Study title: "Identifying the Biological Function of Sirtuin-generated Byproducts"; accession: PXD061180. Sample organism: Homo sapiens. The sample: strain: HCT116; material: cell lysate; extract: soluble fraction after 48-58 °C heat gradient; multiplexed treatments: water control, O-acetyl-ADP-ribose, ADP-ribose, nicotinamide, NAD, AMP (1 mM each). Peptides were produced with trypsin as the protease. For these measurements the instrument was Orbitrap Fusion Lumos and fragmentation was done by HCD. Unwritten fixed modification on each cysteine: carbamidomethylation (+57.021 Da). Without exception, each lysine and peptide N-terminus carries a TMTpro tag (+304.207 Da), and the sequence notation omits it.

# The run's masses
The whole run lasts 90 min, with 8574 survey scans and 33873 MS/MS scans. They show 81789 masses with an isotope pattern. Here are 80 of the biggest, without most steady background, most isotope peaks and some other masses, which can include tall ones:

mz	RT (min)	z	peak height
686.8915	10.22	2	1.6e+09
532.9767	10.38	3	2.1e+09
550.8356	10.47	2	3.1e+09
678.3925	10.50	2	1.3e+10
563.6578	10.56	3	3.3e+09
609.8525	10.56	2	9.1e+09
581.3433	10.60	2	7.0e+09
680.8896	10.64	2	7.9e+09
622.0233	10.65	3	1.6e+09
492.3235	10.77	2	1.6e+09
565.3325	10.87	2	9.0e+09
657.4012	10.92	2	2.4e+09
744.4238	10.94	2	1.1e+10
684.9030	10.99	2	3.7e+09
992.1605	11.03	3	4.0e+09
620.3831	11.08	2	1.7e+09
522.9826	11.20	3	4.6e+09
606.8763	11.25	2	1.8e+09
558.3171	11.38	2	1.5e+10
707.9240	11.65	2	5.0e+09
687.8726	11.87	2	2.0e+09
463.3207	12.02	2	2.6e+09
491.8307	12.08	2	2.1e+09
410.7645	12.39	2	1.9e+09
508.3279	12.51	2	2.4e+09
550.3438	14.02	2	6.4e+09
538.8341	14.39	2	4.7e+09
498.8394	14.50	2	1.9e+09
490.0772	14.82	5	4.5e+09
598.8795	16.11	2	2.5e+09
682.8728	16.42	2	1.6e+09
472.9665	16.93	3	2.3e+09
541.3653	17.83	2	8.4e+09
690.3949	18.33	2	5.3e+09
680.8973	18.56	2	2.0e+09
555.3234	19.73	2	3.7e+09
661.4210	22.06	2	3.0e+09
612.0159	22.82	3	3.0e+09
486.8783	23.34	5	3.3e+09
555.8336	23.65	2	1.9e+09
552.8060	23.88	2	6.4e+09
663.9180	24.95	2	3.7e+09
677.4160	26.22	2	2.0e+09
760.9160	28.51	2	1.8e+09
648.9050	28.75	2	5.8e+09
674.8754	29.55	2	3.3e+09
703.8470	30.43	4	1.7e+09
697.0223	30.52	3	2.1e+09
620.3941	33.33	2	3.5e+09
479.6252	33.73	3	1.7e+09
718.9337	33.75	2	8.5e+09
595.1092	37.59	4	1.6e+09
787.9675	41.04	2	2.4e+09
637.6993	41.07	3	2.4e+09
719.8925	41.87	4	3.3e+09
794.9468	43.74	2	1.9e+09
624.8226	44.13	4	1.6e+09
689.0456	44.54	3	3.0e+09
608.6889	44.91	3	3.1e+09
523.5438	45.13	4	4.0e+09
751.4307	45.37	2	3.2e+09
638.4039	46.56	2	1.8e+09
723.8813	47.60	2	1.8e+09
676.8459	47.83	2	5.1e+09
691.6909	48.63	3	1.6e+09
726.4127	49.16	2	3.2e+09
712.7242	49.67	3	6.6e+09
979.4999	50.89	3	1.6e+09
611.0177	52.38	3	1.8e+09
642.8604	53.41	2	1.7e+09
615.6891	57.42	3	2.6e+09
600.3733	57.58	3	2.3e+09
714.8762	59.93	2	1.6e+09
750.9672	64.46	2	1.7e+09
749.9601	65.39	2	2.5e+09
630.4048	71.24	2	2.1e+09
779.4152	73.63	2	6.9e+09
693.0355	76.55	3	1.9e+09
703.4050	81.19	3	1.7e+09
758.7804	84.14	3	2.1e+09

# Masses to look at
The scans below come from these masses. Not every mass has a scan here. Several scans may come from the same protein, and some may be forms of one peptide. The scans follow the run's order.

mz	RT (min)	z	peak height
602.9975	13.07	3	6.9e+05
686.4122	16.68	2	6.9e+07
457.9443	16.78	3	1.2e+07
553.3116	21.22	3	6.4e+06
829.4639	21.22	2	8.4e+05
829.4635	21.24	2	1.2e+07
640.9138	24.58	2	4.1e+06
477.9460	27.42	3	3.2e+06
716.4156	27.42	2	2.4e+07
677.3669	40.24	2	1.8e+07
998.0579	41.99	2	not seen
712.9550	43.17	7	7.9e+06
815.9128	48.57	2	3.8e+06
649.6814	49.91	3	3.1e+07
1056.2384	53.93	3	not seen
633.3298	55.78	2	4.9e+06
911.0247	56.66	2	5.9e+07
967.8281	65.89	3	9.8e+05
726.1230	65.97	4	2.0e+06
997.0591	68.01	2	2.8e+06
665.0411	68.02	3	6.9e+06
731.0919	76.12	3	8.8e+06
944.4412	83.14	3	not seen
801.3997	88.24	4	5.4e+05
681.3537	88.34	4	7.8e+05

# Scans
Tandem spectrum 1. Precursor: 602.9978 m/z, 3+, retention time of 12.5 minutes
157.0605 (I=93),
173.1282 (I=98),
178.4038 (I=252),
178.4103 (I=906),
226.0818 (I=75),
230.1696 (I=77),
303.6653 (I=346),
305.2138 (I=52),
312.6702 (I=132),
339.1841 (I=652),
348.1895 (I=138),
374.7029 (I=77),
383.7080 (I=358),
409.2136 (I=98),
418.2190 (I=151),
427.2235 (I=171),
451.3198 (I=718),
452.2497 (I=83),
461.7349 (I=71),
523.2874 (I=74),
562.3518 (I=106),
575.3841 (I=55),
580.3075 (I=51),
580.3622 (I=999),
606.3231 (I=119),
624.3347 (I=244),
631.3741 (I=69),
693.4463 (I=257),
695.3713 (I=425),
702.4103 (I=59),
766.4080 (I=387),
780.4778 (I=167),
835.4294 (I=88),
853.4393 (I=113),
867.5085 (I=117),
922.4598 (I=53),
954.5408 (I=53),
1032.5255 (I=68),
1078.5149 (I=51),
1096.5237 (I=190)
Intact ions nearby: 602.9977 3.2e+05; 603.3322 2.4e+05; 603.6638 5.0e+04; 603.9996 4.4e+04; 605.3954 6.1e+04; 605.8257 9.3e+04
Best match: M(ox)ATAASSSSLEK (0.99)
Annotated peaks: 305.2138 whole tag | 451.3198 y1 | 452.2497 b1 | 523.2874 b2 | 562.3518 y2-H2O | 580.3622 y2 | 606.3231 b3-H2O | 624.3347 b3 | 631.3741 b4-CH4SO | 693.4463 y3 | 695.3713 b4 | 702.4103 b5-CH4SO | 766.4080 b5 | 780.4778 y4 | 835.4294 b6-H2O | 853.4393 b6 | 867.5085 y5 | 922.4598 b7-H2O | 954.5408 y6 | 1096.5237 b9-H2O

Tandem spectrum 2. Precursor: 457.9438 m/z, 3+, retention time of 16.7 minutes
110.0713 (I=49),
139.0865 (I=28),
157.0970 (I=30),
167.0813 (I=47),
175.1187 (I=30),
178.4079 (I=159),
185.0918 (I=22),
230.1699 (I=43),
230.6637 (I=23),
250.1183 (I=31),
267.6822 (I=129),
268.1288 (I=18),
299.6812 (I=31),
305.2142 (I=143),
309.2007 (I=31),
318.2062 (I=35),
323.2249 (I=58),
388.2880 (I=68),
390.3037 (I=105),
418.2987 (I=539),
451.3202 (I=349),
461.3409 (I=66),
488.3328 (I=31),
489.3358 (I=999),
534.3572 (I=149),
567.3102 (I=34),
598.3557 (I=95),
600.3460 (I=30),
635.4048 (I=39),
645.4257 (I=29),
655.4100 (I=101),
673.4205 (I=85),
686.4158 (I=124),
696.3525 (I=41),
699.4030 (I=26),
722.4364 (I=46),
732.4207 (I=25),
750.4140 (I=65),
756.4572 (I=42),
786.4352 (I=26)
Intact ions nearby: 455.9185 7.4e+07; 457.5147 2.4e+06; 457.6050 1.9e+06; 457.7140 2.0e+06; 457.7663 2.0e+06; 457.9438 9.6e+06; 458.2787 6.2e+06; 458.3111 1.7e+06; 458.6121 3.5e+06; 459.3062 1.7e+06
Best match: LAPSTM(ox)K (0.99)
Annotated peaks: 157.0970 internal PS-CO | 167.0813 internal PS-H2O | 185.0918 internal PS | 267.6822 y2-CH4SO++ | 299.6812 y2++ | 305.2142 whole tag | 390.3037 a1 | 418.2987 b1 | 451.3202 y1 | 461.3409 a2 | 489.3358 b2 | 534.3572 y2-CH4SO | 598.3557 y2 | 635.4048 y3-CH4SO | 645.4257 a4 | 655.4100 b4-H2O | 673.4205 b4 | 686.4158 precursor++ | 699.4030 y3 | 722.4364 y4-CH4SO | 756.4572 b5-H2O | 786.4352 y4

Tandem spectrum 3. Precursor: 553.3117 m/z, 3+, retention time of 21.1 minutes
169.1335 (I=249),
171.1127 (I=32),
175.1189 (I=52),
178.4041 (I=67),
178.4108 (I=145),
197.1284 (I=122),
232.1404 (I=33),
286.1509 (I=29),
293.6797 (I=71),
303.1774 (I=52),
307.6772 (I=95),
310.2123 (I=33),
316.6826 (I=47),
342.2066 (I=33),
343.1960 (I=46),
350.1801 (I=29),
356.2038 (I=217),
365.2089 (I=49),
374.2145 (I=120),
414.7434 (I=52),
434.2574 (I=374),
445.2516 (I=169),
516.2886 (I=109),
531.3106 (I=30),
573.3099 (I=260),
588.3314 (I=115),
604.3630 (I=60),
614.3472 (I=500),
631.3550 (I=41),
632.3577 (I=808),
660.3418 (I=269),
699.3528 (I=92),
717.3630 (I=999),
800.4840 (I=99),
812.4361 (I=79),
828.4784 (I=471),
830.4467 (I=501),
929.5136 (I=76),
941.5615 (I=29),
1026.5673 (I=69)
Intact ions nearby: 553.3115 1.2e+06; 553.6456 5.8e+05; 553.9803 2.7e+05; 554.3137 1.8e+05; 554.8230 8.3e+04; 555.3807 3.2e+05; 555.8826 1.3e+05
Best match: EPTPVLGSGAAAAGR (0.99)
Annotated peaks: 169.1335 internal PV-CO | 171.1127 internal LG | 175.1189 y1 | 197.1284 internal PV | 232.1404 y2 | 286.1509 y3-NH3 | 303.1774 y3 | 310.2123 internal PVL | 350.1801 y9-H2O++ | 356.2038 y4-H2O | 374.2145 y4 | 434.2574 b1 | 445.2516 y5 | 516.2886 y6 | 531.3106 b2 | 573.3099 y7 | 604.3630 a3 | 614.3472 b3-H2O | 632.3577 b3 | 660.3418 y8 | 699.3528 y9-H2O | 717.3630 y9 | 800.4840 a5 | 812.4361 y10-H2O | 828.4784 b5 | 830.4467 y10 | 929.5136 y11 | 941.5615 b6 | 1026.5673 y12

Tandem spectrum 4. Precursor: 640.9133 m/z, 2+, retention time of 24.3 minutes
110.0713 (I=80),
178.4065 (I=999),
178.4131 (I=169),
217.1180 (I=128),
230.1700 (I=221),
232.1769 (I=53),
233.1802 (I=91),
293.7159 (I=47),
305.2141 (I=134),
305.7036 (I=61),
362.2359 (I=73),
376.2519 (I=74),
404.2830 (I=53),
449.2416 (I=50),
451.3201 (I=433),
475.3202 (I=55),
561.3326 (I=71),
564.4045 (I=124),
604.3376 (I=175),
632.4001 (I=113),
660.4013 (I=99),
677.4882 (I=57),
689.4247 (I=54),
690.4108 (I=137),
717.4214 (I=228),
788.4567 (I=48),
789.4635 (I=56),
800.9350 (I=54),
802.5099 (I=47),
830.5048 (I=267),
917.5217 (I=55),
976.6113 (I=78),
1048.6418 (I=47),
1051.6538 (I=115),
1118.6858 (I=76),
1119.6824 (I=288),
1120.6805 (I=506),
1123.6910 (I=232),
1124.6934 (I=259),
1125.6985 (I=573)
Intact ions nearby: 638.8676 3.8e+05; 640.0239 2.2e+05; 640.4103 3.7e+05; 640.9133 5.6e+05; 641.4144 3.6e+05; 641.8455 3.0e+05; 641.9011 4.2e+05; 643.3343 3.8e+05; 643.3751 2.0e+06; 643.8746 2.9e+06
Best match: GGANLIK (0.95)
Annotated peaks: 305.2141 whole tag | 362.2359 b1 | 451.3201 y1 | 564.4045 y2 | 604.3376 b4 | 632.4001 precursor-NH3++ | 677.4882 y3 | 689.4247 a5 | 717.4214 b5 | 802.5099 a6 | 830.5048 b6

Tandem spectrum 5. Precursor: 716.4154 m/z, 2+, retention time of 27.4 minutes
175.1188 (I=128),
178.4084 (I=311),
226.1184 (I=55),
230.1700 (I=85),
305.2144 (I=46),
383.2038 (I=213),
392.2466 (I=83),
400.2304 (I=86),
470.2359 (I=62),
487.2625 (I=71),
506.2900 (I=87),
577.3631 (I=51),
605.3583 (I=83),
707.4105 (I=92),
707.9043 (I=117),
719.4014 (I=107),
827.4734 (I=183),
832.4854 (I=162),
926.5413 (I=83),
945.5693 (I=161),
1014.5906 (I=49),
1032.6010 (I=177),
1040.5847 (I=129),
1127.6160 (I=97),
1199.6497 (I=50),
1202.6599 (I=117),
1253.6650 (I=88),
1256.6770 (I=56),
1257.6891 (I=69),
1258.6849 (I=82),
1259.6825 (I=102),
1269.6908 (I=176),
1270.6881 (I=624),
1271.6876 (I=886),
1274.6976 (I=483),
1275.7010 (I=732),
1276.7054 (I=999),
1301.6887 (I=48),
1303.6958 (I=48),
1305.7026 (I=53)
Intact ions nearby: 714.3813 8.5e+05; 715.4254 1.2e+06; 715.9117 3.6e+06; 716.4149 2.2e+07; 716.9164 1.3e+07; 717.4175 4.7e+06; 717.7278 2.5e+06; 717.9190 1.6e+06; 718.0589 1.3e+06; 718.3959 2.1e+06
Best match: SNVGGLLSPQR (0.99)
Annotated peaks: 175.1188 y1 | 305.2144 whole tag | 383.2038 y3-NH3 | 392.2466 b1 | 400.2304 y3 | 470.2359 y4-NH3 | 487.2625 y4 | 506.2900 b2 | 577.3631 a3 | 605.3583 b3 | 707.4105 precursor-H2O++ | 707.9043 precursor-NH3++ | 719.4014 b5 | 827.4734 y8 | 832.4854 b6 | 926.5413 y9 | 945.5693 b7 | 1014.5906 b8-H2O | 1032.6010 b8 | 1040.5847 y10

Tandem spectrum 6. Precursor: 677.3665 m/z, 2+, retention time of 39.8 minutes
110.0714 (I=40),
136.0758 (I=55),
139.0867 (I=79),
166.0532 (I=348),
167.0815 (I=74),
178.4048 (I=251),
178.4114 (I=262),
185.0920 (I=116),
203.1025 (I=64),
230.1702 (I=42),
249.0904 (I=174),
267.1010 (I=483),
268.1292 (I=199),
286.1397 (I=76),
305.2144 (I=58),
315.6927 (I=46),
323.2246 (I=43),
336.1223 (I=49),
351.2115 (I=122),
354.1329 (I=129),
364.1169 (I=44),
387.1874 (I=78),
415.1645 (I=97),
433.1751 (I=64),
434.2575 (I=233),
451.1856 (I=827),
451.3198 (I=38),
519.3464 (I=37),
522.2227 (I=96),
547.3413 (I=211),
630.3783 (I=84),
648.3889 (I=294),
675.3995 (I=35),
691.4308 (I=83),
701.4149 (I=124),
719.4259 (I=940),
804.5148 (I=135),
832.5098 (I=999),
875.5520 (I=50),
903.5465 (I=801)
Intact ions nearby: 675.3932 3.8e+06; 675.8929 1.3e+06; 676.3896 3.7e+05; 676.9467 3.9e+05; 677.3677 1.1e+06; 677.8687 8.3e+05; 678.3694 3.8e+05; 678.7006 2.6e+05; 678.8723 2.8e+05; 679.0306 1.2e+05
Best match: EITALAPSTM(ox) (0.99)
Annotated peaks: 166.0532 y1 | 167.0815 internal PS-H2O | 185.0920 internal PS | 203.1025 y2-CH4SO | 249.0904 y2-H2O | 267.1010 y2 | 268.1292 internal PST-H2O | 286.1397 internal PST | 305.2144 whole tag | 336.1223 y3-H2O | 354.1329 y3 | 387.1874 y4-CH4SO | 433.1751 y4-H2O | 434.2575 b1 | 451.1856 y4 | 519.3464 a2 | 522.2227 y5 | 547.3413 b2 | 630.3783 b3-H2O | 648.3889 b3 | 691.4308 a4 | 701.4149 b4-H2O | 719.4259 b4 | 804.5148 a5 | 832.5098 b5 | 875.5520 a6 | 903.5465 b6

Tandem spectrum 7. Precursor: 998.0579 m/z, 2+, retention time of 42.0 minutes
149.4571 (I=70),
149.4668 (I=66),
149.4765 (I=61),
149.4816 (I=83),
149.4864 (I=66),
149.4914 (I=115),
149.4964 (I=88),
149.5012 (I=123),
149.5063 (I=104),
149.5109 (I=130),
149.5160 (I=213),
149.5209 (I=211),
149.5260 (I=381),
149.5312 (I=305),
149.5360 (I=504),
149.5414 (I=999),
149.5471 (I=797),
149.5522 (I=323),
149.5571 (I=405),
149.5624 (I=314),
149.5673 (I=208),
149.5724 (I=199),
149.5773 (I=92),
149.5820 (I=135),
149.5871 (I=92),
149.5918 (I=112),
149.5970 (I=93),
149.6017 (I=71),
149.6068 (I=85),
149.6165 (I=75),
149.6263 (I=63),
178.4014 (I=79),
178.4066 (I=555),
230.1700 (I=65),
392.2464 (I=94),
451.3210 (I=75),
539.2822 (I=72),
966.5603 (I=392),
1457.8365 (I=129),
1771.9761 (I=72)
Best match: unidentified

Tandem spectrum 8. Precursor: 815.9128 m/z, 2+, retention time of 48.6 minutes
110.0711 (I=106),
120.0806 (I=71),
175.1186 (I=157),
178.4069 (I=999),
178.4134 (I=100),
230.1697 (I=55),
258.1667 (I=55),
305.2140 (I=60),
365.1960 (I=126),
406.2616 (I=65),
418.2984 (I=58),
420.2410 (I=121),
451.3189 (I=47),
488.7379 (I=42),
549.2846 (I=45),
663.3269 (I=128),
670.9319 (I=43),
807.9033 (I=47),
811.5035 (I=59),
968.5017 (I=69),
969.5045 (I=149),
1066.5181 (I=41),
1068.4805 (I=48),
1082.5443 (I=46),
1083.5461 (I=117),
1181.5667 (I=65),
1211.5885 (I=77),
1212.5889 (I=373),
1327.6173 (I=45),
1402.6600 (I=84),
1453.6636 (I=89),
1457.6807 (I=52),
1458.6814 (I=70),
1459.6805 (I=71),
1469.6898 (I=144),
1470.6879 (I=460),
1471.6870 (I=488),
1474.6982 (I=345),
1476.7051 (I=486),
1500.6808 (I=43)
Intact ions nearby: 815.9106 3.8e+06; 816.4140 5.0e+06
Best match: DENPCFLYLR (0.90)
Annotated peaks: 120.0806 Imm-F | 175.1186 y1 | 305.2140 whole tag | 420.2410 b1 | 549.2846 b2 | 663.3269 b3 | 968.5017 y7 | 1082.5443 y8 | 1211.5885 y9

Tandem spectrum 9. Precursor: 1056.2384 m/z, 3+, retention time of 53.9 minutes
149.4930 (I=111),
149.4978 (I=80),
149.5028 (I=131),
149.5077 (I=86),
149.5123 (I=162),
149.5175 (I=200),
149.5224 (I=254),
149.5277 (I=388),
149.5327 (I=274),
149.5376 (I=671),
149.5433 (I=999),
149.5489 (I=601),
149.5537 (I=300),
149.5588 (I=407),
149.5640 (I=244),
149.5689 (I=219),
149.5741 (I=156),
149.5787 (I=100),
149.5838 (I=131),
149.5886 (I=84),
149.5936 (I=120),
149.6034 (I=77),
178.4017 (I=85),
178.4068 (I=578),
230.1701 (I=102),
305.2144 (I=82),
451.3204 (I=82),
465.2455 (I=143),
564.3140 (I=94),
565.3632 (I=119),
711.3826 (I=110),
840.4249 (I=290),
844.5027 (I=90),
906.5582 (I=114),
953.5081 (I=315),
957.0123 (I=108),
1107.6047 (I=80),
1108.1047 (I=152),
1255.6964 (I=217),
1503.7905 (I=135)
Best match: CVFELPAENDKPHDVEINK (0.99)
Annotated peaks: 305.2144 whole tag | 451.3204 y1 | 465.2455 b1 | 564.3140 b2 | 565.3632 y2 | 711.3826 b3 | 840.4249 b4 | 844.5027 y9++ | 906.5582 y5 | 953.5081 b5 | 1107.6047 y14++ | 1108.1047 y14++ iso1 | 1255.6964 y8

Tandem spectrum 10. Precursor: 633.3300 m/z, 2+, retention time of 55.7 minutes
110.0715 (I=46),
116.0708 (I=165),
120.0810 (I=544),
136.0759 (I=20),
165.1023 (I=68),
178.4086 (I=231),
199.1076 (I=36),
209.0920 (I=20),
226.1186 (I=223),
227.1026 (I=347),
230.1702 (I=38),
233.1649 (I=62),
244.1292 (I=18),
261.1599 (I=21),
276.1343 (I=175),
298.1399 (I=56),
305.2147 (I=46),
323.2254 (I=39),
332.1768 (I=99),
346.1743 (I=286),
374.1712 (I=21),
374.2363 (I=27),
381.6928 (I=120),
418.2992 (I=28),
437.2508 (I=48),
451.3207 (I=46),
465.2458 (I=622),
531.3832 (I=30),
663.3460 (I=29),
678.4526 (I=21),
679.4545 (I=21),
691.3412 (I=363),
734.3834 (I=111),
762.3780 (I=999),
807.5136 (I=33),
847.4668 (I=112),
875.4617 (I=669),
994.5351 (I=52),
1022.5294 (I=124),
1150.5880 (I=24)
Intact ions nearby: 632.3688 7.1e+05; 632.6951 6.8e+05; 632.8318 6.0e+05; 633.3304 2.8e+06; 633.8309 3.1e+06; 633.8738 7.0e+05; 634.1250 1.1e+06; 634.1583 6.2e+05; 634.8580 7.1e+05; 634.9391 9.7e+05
Best match: CPEALFQP (0.65); or CPEAIFQP (0.35)
Annotated peaks, assuming the first: 116.0708 y1 | 120.0810 Imm-F | 226.1186 y2-H2O | 227.1026 y2-NH3 | 233.1649 internal LF-CO | 244.1292 y2 | 261.1599 internal LF | 276.1343 internal FQ | 298.1399 internal PEA | 305.2147 whole tag | 374.1712 y3-NH3 | 437.2508 a1 | 465.2458 b1 | 663.3460 a3 | 691.3412 b3 | 734.3834 a4 | 762.3780 b4 | 847.4668 a5 | 875.4617 b5 | 994.5351 a6 | 1022.5294 b6 | 1150.5880 b7

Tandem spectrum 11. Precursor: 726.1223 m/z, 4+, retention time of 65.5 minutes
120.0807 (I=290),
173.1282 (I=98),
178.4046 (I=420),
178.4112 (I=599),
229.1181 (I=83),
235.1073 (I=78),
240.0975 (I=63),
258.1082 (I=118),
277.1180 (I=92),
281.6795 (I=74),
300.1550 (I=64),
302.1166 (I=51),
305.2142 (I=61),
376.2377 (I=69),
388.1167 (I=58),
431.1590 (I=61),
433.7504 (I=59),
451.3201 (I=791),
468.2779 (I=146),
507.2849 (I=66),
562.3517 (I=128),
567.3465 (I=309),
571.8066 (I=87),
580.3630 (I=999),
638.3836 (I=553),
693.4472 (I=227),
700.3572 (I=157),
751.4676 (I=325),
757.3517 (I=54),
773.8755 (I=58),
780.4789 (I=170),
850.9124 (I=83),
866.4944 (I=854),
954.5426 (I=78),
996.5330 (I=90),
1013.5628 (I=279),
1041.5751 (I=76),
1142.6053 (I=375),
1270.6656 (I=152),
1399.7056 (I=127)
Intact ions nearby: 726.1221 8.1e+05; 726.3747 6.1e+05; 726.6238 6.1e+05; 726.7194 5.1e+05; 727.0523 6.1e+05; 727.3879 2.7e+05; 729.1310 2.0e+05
Compared with scan 1, the neutral mass is about 1094.49 Da heavier. The peaks in common include scan 1's y1, y2, y3, y4 and y6.
Best match: YVALDFEQEM(ox)ATAASSSSLEK (0.99)
Annotated peaks: 120.0807 Imm-F | 229.1181 internal LD | 240.0975 internal EQ-H2O | 258.1082 internal EQ | 277.1180 internal FE | 281.6795 y2-H2O++ | 300.1550 internal ALD | 305.2142 whole tag | 451.3201 y1 | 468.2779 b1 | 562.3517 y2-H2O | 567.3465 b2 | 580.3630 y2 | 638.3836 b3 | 693.4472 y3 | 751.4676 b4 | 780.4789 y4 | 866.4944 b5 | 954.5426 y6 | 1013.5628 b6 | 1041.5751 y7 | 1142.6053 b7 | 1270.6656 b8 | 1399.7056 b9

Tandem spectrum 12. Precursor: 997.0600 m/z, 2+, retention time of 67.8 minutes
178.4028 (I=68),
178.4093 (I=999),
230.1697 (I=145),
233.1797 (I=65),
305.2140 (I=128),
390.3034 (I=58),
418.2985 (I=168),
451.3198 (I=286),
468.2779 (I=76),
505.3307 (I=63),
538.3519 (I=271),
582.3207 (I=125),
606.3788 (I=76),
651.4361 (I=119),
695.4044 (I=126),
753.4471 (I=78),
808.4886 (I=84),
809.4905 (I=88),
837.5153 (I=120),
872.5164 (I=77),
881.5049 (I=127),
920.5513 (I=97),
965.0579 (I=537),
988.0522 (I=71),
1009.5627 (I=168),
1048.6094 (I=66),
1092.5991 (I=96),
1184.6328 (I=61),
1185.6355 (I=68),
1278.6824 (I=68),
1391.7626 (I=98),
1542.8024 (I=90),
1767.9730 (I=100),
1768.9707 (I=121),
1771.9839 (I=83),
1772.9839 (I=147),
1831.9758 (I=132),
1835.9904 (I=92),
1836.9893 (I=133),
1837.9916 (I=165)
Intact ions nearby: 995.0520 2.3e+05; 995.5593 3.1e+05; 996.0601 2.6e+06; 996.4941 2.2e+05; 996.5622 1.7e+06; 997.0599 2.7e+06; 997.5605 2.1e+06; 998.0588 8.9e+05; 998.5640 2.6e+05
Best match: LSTFQQM(ox)WISK (0.99)
Annotated peaks: 305.2140 whole tag | 390.3034 a1 | 418.2985 b1 | 451.3198 y1 | 505.3307 b2 | 538.3519 y2 | 606.3788 b3 | 651.4361 y3 | 753.4471 b4 | 837.5153 y4 | 881.5049 b5 | 920.5513 y5-CH4SO | 965.0579 precursor-CH4SO++ | 988.0522 precursor-H2O++ | 1009.5627 b6 | 1048.6094 y6-CH4SO | 1092.5991 b7-CH4SO | 1278.6824 b8-CH4SO | 1391.7626 b9-CH4SO | 1542.8024 b10

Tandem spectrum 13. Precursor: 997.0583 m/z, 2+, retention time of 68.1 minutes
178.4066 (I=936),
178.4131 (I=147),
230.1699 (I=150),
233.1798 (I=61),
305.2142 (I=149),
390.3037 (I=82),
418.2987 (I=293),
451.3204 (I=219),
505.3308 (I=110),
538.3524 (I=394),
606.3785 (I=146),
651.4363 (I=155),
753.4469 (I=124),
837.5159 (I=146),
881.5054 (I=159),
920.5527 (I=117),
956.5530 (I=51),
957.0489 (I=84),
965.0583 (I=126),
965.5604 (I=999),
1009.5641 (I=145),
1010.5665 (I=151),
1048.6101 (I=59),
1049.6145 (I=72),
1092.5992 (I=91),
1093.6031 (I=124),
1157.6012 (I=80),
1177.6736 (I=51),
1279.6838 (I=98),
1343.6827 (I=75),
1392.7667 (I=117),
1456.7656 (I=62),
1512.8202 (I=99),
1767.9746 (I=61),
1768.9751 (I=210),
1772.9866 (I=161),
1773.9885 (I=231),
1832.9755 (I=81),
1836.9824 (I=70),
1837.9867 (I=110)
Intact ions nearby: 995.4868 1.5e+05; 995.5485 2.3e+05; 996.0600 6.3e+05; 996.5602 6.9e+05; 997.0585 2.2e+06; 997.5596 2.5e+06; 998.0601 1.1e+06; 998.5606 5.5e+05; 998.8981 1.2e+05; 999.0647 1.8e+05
The same precursor as scan 12 and at about the same time. Shared peaks include that scan's b3, b4, b5, b6, y1, y2, y3 and y4.
Best match: LSTFQQM(ox)WISK (0.99)
Annotated peaks: 305.2142 whole tag | 390.3037 a1 | 418.2987 b1 | 451.3204 y1 | 505.3308 b2 | 538.3524 y2 | 606.3785 b3 | 651.4363 y3 | 753.4469 b4 | 837.5159 y4 | 881.5054 b5 | 920.5527 y5-CH4SO | 965.0583 precursor-CH4SO++ | 1009.5641 b6 | 1010.5665 b6 iso1 | 1048.6101 y6-CH4SO | 1049.6145 y6-CH4SO iso1 | 1092.5992 b7-CH4SO | 1093.6031 b7-CH4SO iso1

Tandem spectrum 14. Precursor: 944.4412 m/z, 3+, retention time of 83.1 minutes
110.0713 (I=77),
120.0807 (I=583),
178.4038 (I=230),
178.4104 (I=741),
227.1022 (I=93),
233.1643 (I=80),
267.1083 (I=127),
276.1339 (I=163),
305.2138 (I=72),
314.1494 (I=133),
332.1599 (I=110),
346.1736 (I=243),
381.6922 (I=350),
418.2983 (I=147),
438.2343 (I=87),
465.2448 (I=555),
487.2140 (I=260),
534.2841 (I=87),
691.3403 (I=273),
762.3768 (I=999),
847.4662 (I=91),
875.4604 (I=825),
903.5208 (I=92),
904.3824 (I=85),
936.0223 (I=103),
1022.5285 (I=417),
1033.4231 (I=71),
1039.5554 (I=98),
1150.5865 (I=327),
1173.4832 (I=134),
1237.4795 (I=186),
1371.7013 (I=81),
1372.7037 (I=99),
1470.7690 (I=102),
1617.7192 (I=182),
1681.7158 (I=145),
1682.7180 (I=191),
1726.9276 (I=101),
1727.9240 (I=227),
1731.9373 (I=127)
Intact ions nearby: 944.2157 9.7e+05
Best match: CPEALFQPSFLGM(ox)ESCGIHETT (0.90)
Annotated peaks: 110.0713 Imm-H | 120.0807 Imm-F | 227.1022 internal PE | 267.1083 internal HE | 276.1339 internal FQ | 305.2138 whole tag | 314.1494 internal PSF-H2O | 332.1599 internal PSF | 465.2448 b1 | 487.2140 y4 | 691.3403 b3 | 762.3768 b4 | 847.4662 a5 | 875.4604 b5 | 904.3824 y8 | 1022.5285 b6 | 1033.4231 y9 | 1150.5865 b7 | 1173.4832 y11-CH4SO | 1237.4795 y11 | 1617.7192 y15-CH4SO | 1681.7158 y15 | 1682.7180 y15 iso1

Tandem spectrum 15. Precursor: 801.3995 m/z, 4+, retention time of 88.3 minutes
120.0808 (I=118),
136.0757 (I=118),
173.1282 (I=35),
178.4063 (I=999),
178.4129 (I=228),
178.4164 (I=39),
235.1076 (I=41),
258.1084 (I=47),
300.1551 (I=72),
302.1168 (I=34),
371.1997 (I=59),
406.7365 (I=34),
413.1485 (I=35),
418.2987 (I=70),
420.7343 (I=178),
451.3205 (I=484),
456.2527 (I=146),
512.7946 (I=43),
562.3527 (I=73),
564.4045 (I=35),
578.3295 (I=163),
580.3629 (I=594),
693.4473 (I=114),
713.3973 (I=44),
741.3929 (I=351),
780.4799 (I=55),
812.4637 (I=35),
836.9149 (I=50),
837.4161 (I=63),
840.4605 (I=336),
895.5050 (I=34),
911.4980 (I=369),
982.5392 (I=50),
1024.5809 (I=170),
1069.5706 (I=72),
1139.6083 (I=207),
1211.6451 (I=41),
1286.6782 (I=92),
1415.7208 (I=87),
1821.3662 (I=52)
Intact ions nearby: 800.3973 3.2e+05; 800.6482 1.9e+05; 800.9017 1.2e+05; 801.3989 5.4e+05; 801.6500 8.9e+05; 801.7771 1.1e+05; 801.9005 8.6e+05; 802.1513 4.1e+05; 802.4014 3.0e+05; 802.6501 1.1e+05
Compared with scan 11, the neutral mass is about 301.11 Da heavier. The peaks in common include scan 11's y1, y2, y3 and y4.
Best match: LCYVALDFEQEM(ox)ATAASSS(fo)SLEK (0.85); or none of these (0.15)
Annotated peaks: 120.0808 Imm-F | 136.0757 Imm-Y | 258.1084 internal EQ | 300.1551 internal ALD | 418.2987 b1 | 451.3205 y1 | 562.3527 y2-H2O | 578.3295 b2 | 580.3629 y2 | 693.4473 y3 | 713.3973 a3 | 741.3929 b3 | 780.4799 y4 | 812.4637 a4 | 840.4605 b4 | 895.5050 y5 | 911.4980 b5 | 982.5392 y6 | 1024.5809 b6 | 1069.5706 y7 | 1139.6083 b7 | 1211.6451 y9 | 1286.6782 b8 | 1415.7208 b9

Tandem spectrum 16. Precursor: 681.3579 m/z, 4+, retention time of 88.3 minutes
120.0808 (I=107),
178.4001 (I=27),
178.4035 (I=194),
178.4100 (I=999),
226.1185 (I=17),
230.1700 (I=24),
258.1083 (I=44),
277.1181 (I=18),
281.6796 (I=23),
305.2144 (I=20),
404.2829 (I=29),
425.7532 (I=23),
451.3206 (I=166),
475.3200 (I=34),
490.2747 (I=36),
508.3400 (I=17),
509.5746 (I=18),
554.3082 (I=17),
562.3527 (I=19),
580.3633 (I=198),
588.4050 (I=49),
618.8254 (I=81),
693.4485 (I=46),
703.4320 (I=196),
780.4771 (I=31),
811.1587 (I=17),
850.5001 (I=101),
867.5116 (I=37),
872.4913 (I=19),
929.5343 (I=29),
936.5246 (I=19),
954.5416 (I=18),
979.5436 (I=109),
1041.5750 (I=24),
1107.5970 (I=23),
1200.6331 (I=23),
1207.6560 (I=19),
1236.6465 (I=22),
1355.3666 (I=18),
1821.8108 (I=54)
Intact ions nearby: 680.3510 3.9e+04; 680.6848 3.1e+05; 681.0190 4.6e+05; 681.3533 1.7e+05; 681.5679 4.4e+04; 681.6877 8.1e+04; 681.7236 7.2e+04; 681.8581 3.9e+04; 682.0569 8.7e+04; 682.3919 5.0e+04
Compared with scan 11, this peptide measures about 179.06 Da lighter. Recurring here: scan 11's y1, y2, y3, y4, y6 and y7.
Best match: VALDFEQEMATAASSSSLEK (0.99)
Annotated peaks: 120.0808 Imm-F | 258.1083 internal EQ | 277.1181 internal FE | 281.6796 y2-H2O++ | 305.2144 whole tag | 404.2829 b1 | 451.3206 y1 | 475.3200 b2 | 562.3527 y2-H2O | 580.3633 y2 | 588.4050 b3 | 693.4485 y3 | 703.4320 b4 | 780.4771 y4 | 850.5001 b5 | 867.5116 y5 | 936.5246 y6-H2O | 954.5416 y6 | 979.5436 b6 | 1041.5750 y7 | 1107.5970 b7 | 1236.6465 b8

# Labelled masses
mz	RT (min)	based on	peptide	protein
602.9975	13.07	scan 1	M(ox)ATAASSSSLEK	ACTG1 (or a close relative)
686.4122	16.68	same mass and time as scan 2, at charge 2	LAPSTM(ox)K	ACTG1 (or a close relative)
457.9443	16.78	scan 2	LAPSTM(ox)K	ACTG1 (or a close relative)
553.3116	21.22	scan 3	EPTPVLGSGAAAAGR	TMPO
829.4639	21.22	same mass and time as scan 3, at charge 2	EPTPVLGSGAAAAGR	TMPO
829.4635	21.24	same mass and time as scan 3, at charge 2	EPTPVLGSGAAAAGR	TMPO
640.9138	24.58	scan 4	GGANLIK	USP9X (or a close relative)
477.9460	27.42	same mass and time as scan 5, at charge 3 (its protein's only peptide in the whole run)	SNVGGLLSPQR	EYA3 (rests on one peptide)
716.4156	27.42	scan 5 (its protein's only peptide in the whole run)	SNVGGLLSPQR	EYA3 (rests on one peptide)
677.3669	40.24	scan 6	EITALAPSTM(ox)	ACTG1 (or a close relative)
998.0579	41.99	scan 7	not assigned	-
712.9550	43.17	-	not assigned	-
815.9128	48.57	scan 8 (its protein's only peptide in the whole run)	DENPCFLYLR	PAAT (rests on one peptide)
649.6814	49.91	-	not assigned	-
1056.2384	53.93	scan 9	CVFELPAENDKPHDVEINK	VAPB
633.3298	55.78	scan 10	CPEALFQP (I or L uncertain)	ACTG1 (or a close relative)
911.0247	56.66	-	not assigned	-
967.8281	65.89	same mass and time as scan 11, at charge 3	YVALDFEQEM(ox)ATAASSSSLEK	ACTG1 (or a close relative)
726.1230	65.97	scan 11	YVALDFEQEM(ox)ATAASSSSLEK	ACTG1 (or a close relative)
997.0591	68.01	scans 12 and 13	LSTFQQM(ox)WISK	ACTG1 (or a close relative)
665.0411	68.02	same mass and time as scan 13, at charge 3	LSTFQQM(ox)WISK	ACTG1 (or a close relative)
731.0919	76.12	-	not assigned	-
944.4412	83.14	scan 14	CPEALFQPSFLGM(ox)ESCGIHETT	ACTG1 (or a close relative)
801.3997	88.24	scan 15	LCYVALDFEQEM(ox)ATAASSS(fo)SLEK	ACTG1 (or a close relative)
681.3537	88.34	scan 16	VALDFEQEMATAASSSSLEK	ACTG1 (or a close relative)

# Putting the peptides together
- Scans 1, 2, 6, 10, 11, 12, 13, 14, 15 and 16: 9 peptides of Actin, cytoplasmic 2 (ACTG1, P63261). These scans cover residues 216-238, 257-278, 316-326 and 349-359 of its 375 residues. Each could also come from a close relative.